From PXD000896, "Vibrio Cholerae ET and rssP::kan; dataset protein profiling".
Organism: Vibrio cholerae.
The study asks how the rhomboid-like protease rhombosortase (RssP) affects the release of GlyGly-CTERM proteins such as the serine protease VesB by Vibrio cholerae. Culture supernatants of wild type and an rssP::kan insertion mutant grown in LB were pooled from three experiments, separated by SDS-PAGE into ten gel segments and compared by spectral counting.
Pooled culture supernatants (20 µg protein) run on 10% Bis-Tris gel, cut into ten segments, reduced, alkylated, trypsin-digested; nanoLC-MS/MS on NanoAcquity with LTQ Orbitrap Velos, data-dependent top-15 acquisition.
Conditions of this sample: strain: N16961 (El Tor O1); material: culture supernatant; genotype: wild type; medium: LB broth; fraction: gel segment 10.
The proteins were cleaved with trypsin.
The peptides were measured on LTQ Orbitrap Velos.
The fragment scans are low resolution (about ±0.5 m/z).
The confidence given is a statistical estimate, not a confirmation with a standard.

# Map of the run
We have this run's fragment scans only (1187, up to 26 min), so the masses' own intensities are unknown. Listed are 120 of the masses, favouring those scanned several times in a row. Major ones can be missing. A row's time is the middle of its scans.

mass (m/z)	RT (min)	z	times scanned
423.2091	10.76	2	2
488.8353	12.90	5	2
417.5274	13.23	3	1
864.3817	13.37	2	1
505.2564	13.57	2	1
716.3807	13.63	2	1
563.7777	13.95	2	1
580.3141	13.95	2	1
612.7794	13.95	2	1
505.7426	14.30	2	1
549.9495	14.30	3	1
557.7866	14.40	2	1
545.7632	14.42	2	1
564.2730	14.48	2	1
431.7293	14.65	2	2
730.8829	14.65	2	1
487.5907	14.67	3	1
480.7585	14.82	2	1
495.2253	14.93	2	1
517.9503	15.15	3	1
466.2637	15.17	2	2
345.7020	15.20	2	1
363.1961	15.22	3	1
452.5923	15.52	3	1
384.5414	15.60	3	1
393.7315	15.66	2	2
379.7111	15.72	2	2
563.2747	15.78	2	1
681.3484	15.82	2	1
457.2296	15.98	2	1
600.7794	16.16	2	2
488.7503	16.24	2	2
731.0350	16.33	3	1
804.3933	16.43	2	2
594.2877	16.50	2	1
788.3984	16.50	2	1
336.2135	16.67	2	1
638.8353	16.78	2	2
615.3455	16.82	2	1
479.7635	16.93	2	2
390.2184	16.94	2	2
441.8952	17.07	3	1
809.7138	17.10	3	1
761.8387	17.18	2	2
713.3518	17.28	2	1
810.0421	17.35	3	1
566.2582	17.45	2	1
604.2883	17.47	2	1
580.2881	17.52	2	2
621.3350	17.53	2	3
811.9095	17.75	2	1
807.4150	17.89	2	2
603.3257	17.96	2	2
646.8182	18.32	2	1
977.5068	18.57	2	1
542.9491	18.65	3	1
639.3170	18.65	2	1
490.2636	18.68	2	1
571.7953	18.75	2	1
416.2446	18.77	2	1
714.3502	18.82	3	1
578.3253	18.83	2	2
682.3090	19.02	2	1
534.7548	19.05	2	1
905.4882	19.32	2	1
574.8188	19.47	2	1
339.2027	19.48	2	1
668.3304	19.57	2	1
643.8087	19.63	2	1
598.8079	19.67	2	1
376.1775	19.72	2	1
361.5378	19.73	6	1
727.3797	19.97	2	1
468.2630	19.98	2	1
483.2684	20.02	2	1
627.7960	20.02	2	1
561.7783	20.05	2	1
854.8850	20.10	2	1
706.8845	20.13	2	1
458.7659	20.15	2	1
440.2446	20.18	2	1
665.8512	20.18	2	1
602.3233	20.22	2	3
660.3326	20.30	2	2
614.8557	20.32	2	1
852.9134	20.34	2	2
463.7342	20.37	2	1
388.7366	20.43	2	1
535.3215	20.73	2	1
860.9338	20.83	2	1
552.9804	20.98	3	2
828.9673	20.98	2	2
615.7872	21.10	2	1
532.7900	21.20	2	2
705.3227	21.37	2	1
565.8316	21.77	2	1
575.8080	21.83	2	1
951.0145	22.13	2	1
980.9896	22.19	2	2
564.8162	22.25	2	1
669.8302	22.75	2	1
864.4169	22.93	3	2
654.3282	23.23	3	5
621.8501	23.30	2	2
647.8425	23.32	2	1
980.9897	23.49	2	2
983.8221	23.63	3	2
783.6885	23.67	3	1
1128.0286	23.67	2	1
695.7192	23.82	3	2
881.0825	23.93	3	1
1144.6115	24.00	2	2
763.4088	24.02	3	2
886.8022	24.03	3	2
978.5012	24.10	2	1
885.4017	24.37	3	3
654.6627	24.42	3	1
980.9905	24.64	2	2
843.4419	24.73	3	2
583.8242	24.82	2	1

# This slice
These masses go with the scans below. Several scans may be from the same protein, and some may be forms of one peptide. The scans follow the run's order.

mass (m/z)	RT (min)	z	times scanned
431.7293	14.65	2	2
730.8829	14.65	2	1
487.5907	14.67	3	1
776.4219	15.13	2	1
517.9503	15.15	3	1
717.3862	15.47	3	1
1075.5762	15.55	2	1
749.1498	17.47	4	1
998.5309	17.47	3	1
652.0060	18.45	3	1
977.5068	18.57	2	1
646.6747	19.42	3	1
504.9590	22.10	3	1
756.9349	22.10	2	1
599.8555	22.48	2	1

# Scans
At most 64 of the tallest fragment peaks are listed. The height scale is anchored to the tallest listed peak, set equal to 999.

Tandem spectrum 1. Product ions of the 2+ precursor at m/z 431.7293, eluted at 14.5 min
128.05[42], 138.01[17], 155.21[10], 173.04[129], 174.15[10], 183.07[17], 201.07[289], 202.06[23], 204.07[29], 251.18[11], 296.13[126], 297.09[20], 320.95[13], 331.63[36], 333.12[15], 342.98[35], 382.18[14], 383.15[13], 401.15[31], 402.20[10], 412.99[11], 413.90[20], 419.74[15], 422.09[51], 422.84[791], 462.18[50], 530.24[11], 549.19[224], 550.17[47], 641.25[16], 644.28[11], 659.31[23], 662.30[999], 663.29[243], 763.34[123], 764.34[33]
ID: VTLSEEGK (99%)
Source protein: Uncharacterized protein (ERS013201_00457, A0A655V699)
Assignments: {"204.07": "y2", "333.12": "y3", "462.18": "y4", "549.19": "y5", "662.30": "y6", "331.63": "y6²⁺", "763.34": "y7", "201.07": "b2", "401.15": "b4", "530.24": "b5", "659.31": "b6", "296.13": "b3-H2O", "173.04": "a2", "422.84": "p-H2O²⁺", "402.20": "b4 iso1", "550.17": "y5 iso1", "663.29": "y6 iso1", "764.34": "y7 iso1"}

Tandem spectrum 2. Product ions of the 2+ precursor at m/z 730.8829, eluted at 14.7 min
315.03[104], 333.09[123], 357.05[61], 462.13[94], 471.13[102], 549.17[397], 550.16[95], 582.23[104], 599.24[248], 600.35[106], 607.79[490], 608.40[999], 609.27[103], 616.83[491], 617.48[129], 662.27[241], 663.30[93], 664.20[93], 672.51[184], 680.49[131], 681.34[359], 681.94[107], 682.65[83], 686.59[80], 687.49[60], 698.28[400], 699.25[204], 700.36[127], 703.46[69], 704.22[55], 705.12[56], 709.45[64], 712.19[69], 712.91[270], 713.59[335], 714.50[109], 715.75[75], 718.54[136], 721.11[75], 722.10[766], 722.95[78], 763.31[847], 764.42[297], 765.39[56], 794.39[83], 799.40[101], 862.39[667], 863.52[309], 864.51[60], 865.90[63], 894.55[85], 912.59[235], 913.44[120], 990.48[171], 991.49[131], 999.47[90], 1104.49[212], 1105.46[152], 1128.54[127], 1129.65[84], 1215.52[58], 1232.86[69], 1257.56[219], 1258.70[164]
Relative to scan 1, the neutral mass is about 598.31 Da heavier. Recurring here: scan 1's y3, y4, y5, y6 and y7. Shifted by that mass: scan 1's b2 to 799.40 (b7 here), b4 to 999.47 (b9 here), b5 to 1128.54 (b10 here), b6 to 1257.56 (b11 here).
ID: VEQNKVTLSEEGK (99%)
Source protein: Uncharacterized protein (ERS013201_00457, A0A655V699)
Assignments: {"333.09": "y3", "462.13": "y4", "549.17": "y5", "662.27": "y6", "763.31": "y7", "862.39": "y8", "990.48": "y9", "1104.49": "y10", "616.83": "y11²⁺", "357.05": "b3", "471.13": "b4", "599.24": "b5", "698.28": "b6", "799.40": "b7", "912.59": "b8", "999.47": "b9", "1128.54": "b10", "1257.56": "b11", "1215.52": "y11-NH3", "607.79": "y11-H2O²⁺", "582.23": "b5-NH3", "681.34": "y12²⁺ or b6-NH3", "722.10": "p-H2O²⁺", "550.16": "y5 iso1", "600.35": "b5 iso1", "663.30": "y6 iso1", "699.25": "b6 iso1", "764.42": "y7 iso1", "863.52": "y8 iso1", "913.44": "b8 iso1", "991.49": "y9 iso1", "1105.46": "y10 iso1", "1129.65": "b10 iso1", "1258.70": "b11 iso1"}

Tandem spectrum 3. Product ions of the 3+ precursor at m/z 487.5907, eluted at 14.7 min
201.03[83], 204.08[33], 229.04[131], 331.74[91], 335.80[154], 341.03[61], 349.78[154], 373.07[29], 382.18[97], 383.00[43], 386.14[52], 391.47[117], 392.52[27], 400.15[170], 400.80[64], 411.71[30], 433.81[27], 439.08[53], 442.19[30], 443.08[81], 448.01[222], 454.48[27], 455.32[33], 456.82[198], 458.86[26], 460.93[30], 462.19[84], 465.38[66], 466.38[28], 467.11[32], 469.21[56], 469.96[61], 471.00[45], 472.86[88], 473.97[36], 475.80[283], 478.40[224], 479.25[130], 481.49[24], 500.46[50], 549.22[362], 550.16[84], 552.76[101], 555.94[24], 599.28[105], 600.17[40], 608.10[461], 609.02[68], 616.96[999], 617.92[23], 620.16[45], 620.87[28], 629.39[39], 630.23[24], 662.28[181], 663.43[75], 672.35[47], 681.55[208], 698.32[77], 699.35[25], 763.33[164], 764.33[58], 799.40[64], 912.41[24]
Same neutral mass as scan 2, in a different charge state and at about the same time. Recurring here: that scan's b6, b7, b8, y4, y5, y6, y7 and y11²⁺.
ID: VEQNKVTLSEEGK (99%)
Source protein: Uncharacterized protein (ERS013201_00457, A0A655V699)
Assignments: {"204.08": "y2", "462.19": "y4", "549.22": "y5", "662.28": "y6", "331.74": "y6²⁺", "763.33": "y7", "382.18": "y7²⁺", "552.76": "y10²⁺", "616.96": "y11²⁺", "681.55": "y12²⁺", "229.04": "b2", "599.28": "b5", "698.32": "b6", "349.78": "b6²⁺", "799.40": "b7", "400.15": "b7²⁺", "912.41": "b8", "456.82": "b8²⁺", "629.39": "b11²⁺", "201.03": "a2", "550.16": "y5 iso1", "600.17": "b5 iso1", "663.43": "y6 iso1", "699.35": "b6 iso1", "764.33": "y7 iso1"}

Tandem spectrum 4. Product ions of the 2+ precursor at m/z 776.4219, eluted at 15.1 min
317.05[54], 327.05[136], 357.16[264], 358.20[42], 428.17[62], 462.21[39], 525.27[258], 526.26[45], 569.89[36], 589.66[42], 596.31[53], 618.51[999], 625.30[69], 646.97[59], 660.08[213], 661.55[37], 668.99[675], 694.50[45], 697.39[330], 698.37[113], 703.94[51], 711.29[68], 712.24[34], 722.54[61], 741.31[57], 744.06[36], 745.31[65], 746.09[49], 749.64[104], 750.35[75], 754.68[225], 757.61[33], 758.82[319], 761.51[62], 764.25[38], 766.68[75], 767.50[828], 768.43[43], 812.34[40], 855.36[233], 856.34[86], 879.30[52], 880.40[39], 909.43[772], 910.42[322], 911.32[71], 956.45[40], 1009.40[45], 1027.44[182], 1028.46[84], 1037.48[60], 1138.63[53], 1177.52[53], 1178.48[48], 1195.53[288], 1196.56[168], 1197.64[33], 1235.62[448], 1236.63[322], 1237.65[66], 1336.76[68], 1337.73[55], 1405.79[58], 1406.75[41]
ID: SQTPTKPDTAPAPLK (99%)
Source protein: Uncharacterized protein (ERS013201_00457, A0A655V699)
Assignments: {"357.16": "y3", "428.17": "y4", "525.27": "y5", "596.31": "y6", "697.39": "y7", "812.34": "y8", "909.43": "y9", "1037.48": "y10", "1138.63": "y11", "569.89": "y11²⁺", "1235.62": "y12", "618.51": "y12²⁺", "1336.76": "y13", "668.99": "y13²⁺", "317.05": "b3", "855.36": "b8", "956.45": "b9", "1027.44": "b10", "1195.53": "b12", "1405.79": "b14", "660.08": "y13-H2O²⁺", "625.30": "b6-H2O", "1009.40": "b10-H2O", "1177.52": "b12-H2O", "767.50": "p-H2O²⁺", "358.20": "y3 iso1", "526.26": "y5 iso1", "698.37": "y7 iso1", "856.34": "b8 iso1", "910.42": "y9 iso1", "1028.46": "b10 iso1", "1196.56": "b12 iso1", "1236.63": "y12 iso1", "1337.73": "y13 iso1", "1406.75": "b14 iso1"}

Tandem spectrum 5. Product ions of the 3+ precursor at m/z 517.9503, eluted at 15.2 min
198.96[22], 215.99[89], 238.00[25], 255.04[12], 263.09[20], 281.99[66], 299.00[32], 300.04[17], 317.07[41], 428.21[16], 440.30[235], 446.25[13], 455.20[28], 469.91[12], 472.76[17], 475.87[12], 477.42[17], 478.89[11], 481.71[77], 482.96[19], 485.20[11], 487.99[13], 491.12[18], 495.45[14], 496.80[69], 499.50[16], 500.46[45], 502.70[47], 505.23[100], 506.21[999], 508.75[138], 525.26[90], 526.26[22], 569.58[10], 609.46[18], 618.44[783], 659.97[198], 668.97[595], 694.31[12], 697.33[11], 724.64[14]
The same neutral mass as scan 4, at another charge and at about the same time. The peaks in common include that scan's b3, y5, y12²⁺ and y13²⁺.
ID: SQTPTKPDTAPAPLK (99%)
Source protein: Uncharacterized protein (ERS013201_00457, A0A655V699)
Assignments: {"525.26": "y5", "263.09": "y5²⁺", "455.20": "y9²⁺", "618.44": "y12²⁺", "668.97": "y13²⁺", "215.99": "b2", "317.07": "b3", "659.97": "y13-H2O²⁺", "440.30": "y13-H2O³⁺", "198.96": "b2-NH3", "505.23": "b10-H2O²⁺", "526.26": "y5 iso1"}

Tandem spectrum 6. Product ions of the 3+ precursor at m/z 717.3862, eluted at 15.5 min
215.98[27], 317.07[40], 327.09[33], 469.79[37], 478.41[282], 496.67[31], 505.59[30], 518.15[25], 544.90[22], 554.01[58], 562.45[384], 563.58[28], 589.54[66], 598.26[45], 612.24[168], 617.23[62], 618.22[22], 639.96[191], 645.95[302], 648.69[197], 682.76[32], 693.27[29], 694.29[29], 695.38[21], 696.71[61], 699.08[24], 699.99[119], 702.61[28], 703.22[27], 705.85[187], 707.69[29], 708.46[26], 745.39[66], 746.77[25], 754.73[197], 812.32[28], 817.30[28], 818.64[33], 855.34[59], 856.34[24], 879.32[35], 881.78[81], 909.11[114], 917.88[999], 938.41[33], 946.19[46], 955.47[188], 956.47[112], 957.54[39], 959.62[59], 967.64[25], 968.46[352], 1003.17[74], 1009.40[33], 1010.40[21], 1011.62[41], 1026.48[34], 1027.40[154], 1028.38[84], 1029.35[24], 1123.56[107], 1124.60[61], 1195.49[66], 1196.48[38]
Compared with scan 4, this peptide measures about 598.31 Da heavier. Recurring here: that scan's b3, b8, b10 and b12. Moved by the same mass, divided by the ion's charge: that scan's y3 to 955.47 (y8 here), y4 to 1026.48 (y9 here), y5 to 1123.56 (y10 here), y12²⁺ to 917.88 (y17²⁺ here), y13²⁺ to 968.46 (y18²⁺ here).
ID: SQTPTKPDTAPAPLKVEQNK (99%)
Source protein: Uncharacterized protein (ERS013201_00457, A0A655V699)
Assignments: {"518.15": "y4", "617.23": "y5", "745.39": "y6", "955.47": "y8", "478.41": "y8²⁺", "1026.48": "y9", "1123.56": "y10", "562.45": "y10²⁺", "648.69": "y12²⁺", "705.85": "y13²⁺", "754.73": "y14²⁺", "917.88": "y17²⁺", "612.24": "y17³⁺", "968.46": "y18²⁺", "645.95": "y18³⁺", "215.98": "b2", "317.07": "b3", "855.34": "b8", "1027.40": "b10", "1195.49": "b12", "703.22": "b14²⁺", "881.78": "b17²⁺", "618.22": "y5 iso1", "856.34": "b8 iso1", "1028.38": "b10 iso1", "1196.48": "b12 iso1"}

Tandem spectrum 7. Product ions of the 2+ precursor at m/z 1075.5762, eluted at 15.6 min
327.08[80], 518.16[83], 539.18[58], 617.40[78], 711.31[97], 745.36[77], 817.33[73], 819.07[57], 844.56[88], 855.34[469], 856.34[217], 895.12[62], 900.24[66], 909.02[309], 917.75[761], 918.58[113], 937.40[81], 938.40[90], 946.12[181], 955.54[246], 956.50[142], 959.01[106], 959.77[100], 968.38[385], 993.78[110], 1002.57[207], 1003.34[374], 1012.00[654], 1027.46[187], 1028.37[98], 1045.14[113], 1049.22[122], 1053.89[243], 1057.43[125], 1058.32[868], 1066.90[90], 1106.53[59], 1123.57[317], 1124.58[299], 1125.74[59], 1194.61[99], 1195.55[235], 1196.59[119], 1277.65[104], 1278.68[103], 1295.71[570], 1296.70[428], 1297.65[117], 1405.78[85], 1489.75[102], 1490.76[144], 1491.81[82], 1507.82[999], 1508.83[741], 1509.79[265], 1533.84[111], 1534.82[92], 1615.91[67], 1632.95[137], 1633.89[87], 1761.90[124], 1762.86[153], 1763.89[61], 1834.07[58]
Same neutral mass as scan 6, at another charge and at about the same time. The peaks in common include that scan's b12, y4, y5, y6, y8, y10, y17²⁺ and y18²⁺.
ID: SQTPTKPDTAPAPLKVEQNK (99%)
Source protein: Uncharacterized protein (ERS013201_00457, A0A655V699)
Assignments: {"518.16": "y4", "617.40": "y5", "745.36": "y6", "955.54": "y8", "1123.57": "y10", "1194.61": "y11", "1295.71": "y12", "1507.82": "y14", "1834.07": "y17", "917.75": "y17²⁺", "968.38": "y18²⁺", "855.34": "b8", "956.50": "b9", "1027.46": "b10", "1124.58": "b11", "1195.55": "b12", "1405.78": "b14", "1533.84": "b15", "1632.95": "b16", "1761.90": "b17", "1002.57": "b19²⁺", "1277.65": "y12-H2O", "1489.75": "y14-H2O", "1490.76": "y14-NH3", "959.01": "y18-H2O²⁺", "938.40": "b9-H2O", "1615.91": "b16-NH3", "856.34": "b8 iso1", "1028.37": "b10 iso1", "1125.74": "b11 iso1", "1196.59": "b12 iso1", "1296.70": "y12 iso1", "1491.81": "y14-NH3 iso1", "1508.83": "y14 iso1", "1534.82": "b15 iso1", "1633.89": "b16 iso1", "1762.86": "b17 iso1"}

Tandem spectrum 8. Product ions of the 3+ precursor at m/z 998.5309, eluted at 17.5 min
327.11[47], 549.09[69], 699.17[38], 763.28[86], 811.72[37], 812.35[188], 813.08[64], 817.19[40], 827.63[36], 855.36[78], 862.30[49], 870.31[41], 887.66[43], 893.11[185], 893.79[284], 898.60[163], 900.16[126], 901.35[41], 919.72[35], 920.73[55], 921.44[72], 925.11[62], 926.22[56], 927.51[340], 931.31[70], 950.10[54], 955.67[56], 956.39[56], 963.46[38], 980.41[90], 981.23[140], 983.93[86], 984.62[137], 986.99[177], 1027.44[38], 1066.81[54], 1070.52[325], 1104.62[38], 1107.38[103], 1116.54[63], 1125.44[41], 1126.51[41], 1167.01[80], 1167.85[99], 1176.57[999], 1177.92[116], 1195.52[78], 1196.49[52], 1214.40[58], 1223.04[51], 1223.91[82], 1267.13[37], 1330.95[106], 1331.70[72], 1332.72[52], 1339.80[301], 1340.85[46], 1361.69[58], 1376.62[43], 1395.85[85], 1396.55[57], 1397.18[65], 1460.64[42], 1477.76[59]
Compared with scan 7, the neutral mass is about 843.43 Da heavier. The peaks in common include that scan's b8, b9, b10 and b12. Shifted by that mass: that scan's y4 to 1361.69 (y12 here), y5 to 1460.64 (y13 here).
ID: SQTPTKPDTAPAPLKVEQNKVTLSEEGK (99%)
Source protein: Uncharacterized protein (ERS013201_00457, A0A655V699)
Assignments: {"549.09": "y5", "763.28": "y7", "862.30": "y8", "1104.62": "y10", "1361.69": "y12", "1460.64": "y13", "900.16": "y16²⁺", "983.93": "y18²⁺", "1070.52": "y20²⁺", "1176.57": "y22²⁺", "893.11": "y25³⁺", "855.36": "b8", "956.39": "b9", "1027.44": "b10", "1195.52": "b12", "817.19": "b16²⁺", "1066.81": "b20²⁺", "1223.04": "b23²⁺", "1395.85": "b26²⁺", "1107.38": "b11-NH3 or b21-H2O²⁺", "1167.01": "b22²⁺ or y22-H2O²⁺", "1330.95": "b25²⁺ or y25-NH3²⁺", "1196.49": "b12 iso1"}

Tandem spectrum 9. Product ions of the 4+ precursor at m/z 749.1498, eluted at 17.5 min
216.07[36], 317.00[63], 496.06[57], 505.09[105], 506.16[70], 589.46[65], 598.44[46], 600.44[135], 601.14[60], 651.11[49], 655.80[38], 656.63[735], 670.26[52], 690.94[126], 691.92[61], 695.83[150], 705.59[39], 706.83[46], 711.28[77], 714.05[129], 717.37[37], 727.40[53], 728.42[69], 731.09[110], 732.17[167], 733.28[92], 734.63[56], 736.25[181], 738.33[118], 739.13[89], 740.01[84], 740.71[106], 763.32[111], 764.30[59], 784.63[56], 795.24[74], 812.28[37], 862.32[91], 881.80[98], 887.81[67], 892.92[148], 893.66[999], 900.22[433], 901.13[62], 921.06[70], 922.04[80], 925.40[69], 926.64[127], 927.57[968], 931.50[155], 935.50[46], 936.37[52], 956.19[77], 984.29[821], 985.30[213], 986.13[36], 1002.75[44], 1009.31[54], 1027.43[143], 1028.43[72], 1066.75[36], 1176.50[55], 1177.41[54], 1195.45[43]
The same neutral mass as scan 8, at another charge and at about the same time. The peaks in common include that scan's b10, b12, b20²⁺, y7, y8, y16²⁺ and y18²⁺.
ID: SQTPTKPDTAPAPLKVEQNKVTLSEEGK (99%)
Source protein: Uncharacterized protein (ERS013201_00457, A0A655V699)
Assignments: {"763.32": "y7", "862.32": "y8", "731.09": "y13²⁺", "900.22": "y16²⁺", "600.44": "y16³⁺", "935.50": "y17²⁺", "984.29": "y18²⁺", "656.63": "y18³⁺", "714.05": "y20³⁺", "216.07": "b2", "317.00": "b3", "1027.43": "b10", "1195.45": "b12", "598.44": "b12²⁺", "1002.75": "b19²⁺", "1066.75": "b20²⁺", "926.64": "y17-H2O²⁺", "764.30": "y7 iso1", "1028.43": "b10 iso1"}

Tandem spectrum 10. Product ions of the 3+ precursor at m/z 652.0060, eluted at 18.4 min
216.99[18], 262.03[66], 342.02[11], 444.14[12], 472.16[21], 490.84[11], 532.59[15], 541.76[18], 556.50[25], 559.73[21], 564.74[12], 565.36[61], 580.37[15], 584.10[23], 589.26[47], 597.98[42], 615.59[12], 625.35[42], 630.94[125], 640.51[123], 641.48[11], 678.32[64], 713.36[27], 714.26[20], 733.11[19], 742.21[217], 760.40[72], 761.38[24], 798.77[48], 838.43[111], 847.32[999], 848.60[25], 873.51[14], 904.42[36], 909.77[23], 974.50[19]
ID: M(ox)NPIGAGSVHTLPSNTTLK (99%)
Source protein: Uncharacterized protein (ERS013201_00457, A0A655V699)
Assignments: {"760.40": "y7", "974.50": "y9", "556.50": "y10²⁺", "713.36": "y14²⁺", "742.21": "y15²⁺", "798.77": "y16²⁺", "847.32": "y17²⁺", "262.03": "b2", "472.16": "b4", "597.98": "b12²⁺", "640.51": "y12-H2O²⁺", "838.43": "y17-NH3²⁺ or y17-H2O²⁺", "761.38": "y7 iso1"}

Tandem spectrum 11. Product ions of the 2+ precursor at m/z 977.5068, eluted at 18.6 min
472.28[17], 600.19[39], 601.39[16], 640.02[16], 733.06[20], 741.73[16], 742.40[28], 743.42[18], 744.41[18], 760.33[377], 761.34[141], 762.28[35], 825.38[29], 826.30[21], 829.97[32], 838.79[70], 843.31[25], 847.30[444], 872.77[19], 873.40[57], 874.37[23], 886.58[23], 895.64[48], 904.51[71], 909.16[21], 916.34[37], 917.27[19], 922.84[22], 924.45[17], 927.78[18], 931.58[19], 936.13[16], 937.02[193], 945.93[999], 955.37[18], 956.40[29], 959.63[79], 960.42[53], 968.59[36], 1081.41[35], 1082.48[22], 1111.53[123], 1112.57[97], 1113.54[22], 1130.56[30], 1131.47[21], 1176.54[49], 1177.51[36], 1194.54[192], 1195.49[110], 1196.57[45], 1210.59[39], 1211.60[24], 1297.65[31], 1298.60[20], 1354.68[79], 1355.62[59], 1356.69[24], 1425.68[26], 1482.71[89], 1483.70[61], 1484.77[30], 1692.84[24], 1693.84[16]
ID: M(ox)NPIGAGSVHTLPSNTTLK (99%)
Source protein: Uncharacterized protein (ERS013201_00457, A0A655V699)
Assignments: {"760.33": "y7", "873.40": "y8", "1111.53": "y10", "1210.59": "y11", "1297.65": "y12", "1354.68": "y13", "1425.68": "y14", "1482.71": "y15", "1692.84": "y17", "847.30": "y17²⁺", "600.19": "b6", "843.31": "b9", "1081.41": "b11", "1194.54": "b12", "956.40": "y9-H2O", "825.38": "b9-H2O", "1176.54": "b12-H2O", "968.59": "p-H2O²⁺", "761.34": "y7 iso1", "874.37": "y8 iso1", "1082.48": "b11 iso1", "1112.57": "y10 iso1", "1195.49": "b12 iso1", "1211.60": "y11 iso1", "1298.60": "y12 iso1", "1355.62": "y13 iso1", "1483.70": "y15 iso1", "1693.84": "y17 iso1"}

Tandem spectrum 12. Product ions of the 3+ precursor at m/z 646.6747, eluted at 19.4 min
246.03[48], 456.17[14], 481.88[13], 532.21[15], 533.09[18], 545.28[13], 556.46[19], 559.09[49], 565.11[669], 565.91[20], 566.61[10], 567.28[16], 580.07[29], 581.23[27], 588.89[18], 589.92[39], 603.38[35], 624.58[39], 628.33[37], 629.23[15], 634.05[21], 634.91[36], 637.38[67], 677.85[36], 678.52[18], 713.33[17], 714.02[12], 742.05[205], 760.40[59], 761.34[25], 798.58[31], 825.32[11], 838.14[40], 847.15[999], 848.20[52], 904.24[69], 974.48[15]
Relative to scan 10, the neutral mass is about 15.99 Da lighter. Recurring here: that scan's y7, y15²⁺, y16²⁺ and y17²⁺. Moved by the same mass, divided by the ion's charge: scan 10's b2 to 246.03, b12²⁺ to 589.92.
ID: MNPIGAGSVHTLPSNTTLK (99%)
Source protein: Uncharacterized protein (ERS013201_00457, A0A655V699)
Assignments: {"760.40": "y7", "677.85": "y13²⁺", "742.05": "y15²⁺", "798.58": "y16²⁺", "847.15": "y17²⁺", "565.11": "y17³⁺", "904.24": "y18²⁺", "246.03": "b2", "589.92": "b12²⁺", "838.14": "y17-H2O²⁺", "761.34": "y7 iso1"}

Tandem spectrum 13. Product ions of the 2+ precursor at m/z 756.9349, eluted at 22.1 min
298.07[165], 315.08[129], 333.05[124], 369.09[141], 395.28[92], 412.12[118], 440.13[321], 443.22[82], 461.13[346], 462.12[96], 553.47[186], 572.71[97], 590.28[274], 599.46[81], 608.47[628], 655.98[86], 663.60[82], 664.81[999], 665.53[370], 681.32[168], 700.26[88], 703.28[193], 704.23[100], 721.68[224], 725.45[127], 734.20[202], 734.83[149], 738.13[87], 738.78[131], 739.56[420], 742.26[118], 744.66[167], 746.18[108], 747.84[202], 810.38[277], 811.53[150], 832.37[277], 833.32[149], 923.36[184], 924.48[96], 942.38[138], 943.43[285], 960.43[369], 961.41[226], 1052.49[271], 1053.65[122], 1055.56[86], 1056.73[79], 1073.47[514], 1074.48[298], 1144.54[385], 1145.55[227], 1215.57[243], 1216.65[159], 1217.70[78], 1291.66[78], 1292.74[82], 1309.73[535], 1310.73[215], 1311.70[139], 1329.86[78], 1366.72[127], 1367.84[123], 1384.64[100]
ID: ALLAALQEIEKEGK (99%)
Source protein: Uncharacterized protein (ERS013201_00457, A0A655V699)
Assignments: {"333.05": "y3", "461.13": "y4", "590.28": "y5", "703.28": "y6", "832.37": "y7", "960.43": "y8", "1073.47": "y9", "1144.54": "y10", "572.71": "y10²⁺", "1215.57": "y11", "608.47": "y11²⁺", "664.81": "y12²⁺", "298.07": "b3", "369.09": "b4", "440.13": "b5", "681.32": "b7", "810.38": "b8", "923.36": "b9", "1052.49": "b10", "1309.73": "b12", "1366.72": "b13", "315.08": "y3-H2O", "443.22": "y4-H2O", "942.38": "y8-H2O", "943.43": "y8-NH3", "1291.66": "b12-H2O", "412.12": "a5", "747.84": "p-H2O²⁺", "462.12": "y4 iso1", "704.23": "y6 iso1", "811.53": "b8 iso1", "833.32": "y7 iso1", "924.48": "b9 iso1", "961.41": "y8 iso1", "1053.65": "b10 iso1", "1074.48": "y9 iso1", "1145.55": "y10 iso1", "1216.65": "y11 iso1", "1310.73": "b12 iso1", "1367.84": "b13 iso1"}

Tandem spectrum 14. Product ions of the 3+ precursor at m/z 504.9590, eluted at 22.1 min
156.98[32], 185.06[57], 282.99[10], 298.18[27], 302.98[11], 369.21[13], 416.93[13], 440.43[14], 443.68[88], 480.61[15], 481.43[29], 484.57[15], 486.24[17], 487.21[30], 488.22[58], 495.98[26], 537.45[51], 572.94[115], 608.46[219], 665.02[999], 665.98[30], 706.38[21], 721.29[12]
Same neutral mass as scan 13, at another charge and at about the same time. The peaks in common include scan 13's b3, y10²⁺, y11²⁺ and y12²⁺.
ID: ALLAALQEIEKEGK (99%)
Source protein: Uncharacterized protein (ERS013201_00457, A0A655V699)
Assignments: {"537.45": "y9²⁺", "572.94": "y10²⁺", "608.46": "y11²⁺", "665.02": "y12²⁺", "443.68": "y12³⁺", "185.06": "b2", "298.18": "b3", "156.98": "a2"}

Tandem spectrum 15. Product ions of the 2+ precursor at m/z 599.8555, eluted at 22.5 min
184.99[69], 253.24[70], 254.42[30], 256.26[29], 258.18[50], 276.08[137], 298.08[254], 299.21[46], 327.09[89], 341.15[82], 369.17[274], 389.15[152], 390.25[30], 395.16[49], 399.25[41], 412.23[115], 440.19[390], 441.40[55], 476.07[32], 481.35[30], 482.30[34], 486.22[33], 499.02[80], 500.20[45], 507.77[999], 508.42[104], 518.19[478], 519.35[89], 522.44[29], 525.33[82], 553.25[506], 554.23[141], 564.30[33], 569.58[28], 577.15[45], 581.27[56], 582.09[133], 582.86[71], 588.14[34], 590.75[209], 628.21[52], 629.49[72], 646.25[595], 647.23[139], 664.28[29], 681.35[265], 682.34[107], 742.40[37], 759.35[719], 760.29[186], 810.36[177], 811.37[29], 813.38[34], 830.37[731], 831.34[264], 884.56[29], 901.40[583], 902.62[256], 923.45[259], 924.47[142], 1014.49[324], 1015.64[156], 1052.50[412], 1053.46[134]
Compared with scan 14, this peptide measures about 314.16 Da lighter. The peaks in common include that scan's b2 and b3. Moved by the same mass, divided by the ion's charge: scan 14's y12²⁺ to 507.77 (y9²⁺ here).
ID: ALLAALQEIEK (99%)
Source protein: Uncharacterized protein (ERS013201_00457, A0A655V699)
Assignments: {"276.08": "y2", "389.15": "y3", "518.19": "y4", "646.25": "y5", "759.35": "y6", "830.37": "y7", "901.40": "y8", "1014.49": "y9", "507.77": "y9²⁺", "564.30": "y10²⁺", "184.99": "b2", "298.08": "b3", "369.17": "b4", "440.19": "b5", "553.25": "b6", "681.35": "b7", "810.36": "b8", "923.45": "b9", "1052.50": "b10", "628.21": "y5-H2O", "742.40": "y6-NH3", "813.38": "y7-NH3", "664.28": "b7-NH3", "341.15": "a4", "412.23": "a5", "525.33": "a6", "590.75": "p-H2O²⁺", "390.25": "y3 iso1", "519.35": "y4 iso1", "554.23": "b6 iso1", "647.23": "y5 iso1", "682.34": "b7 iso1", "760.29": "y6 iso1", "811.37": "b8 iso1", "831.34": "y7 iso1", "924.47": "b9 iso1", "1015.64": "y9 iso1", "1053.46": "b10 iso1"}

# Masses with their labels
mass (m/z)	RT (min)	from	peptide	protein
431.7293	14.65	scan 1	VTLSEEGK	Uncharacterized protein (A0A655V699)
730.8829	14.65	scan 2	VEQNKVTLSEEGK	Uncharacterized protein (A0A655V699)
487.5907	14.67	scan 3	VEQNKVTLSEEGK	Uncharacterized protein (A0A655V699)
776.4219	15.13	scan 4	SQTPTKPDTAPAPLK	Uncharacterized protein (A0A655V699)
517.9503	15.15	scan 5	SQTPTKPDTAPAPLK	Uncharacterized protein (A0A655V699)
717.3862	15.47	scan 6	SQTPTKPDTAPAPLKVEQNK	Uncharacterized protein (A0A655V699)
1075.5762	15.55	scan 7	SQTPTKPDTAPAPLKVEQNK	Uncharacterized protein (A0A655V699)
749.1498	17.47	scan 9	SQTPTKPDTAPAPLKVEQNKVTLSEEGK	Uncharacterized protein (A0A655V699)
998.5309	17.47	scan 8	SQTPTKPDTAPAPLKVEQNKVTLSEEGK	Uncharacterized protein (A0A655V699)
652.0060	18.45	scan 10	M(ox)NPIGAGSVHTLPSNTTLK	Uncharacterized protein (A0A655V699)
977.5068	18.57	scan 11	M(ox)NPIGAGSVHTLPSNTTLK	Uncharacterized protein (A0A655V699)
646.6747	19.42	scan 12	MNPIGAGSVHTLPSNTTLK	Uncharacterized protein (A0A655V699)
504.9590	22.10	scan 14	ALLAALQEIEKEGK	Uncharacterized protein (A0A655V699)
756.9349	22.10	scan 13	ALLAALQEIEKEGK	Uncharacterized protein (A0A655V699)
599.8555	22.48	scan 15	ALLAALQEIEK	Uncharacterized protein (A0A655V699)

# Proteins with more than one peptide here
- Scans 1, 2, 3, 4, 5, 6, 7, 8, 9, 10, 11, 12, 13, 14 and 15: 8 peptides of Uncharacterized protein (ERS013201_00457, A0A655V699). These scans cover residues 1-61 of its 118 residues.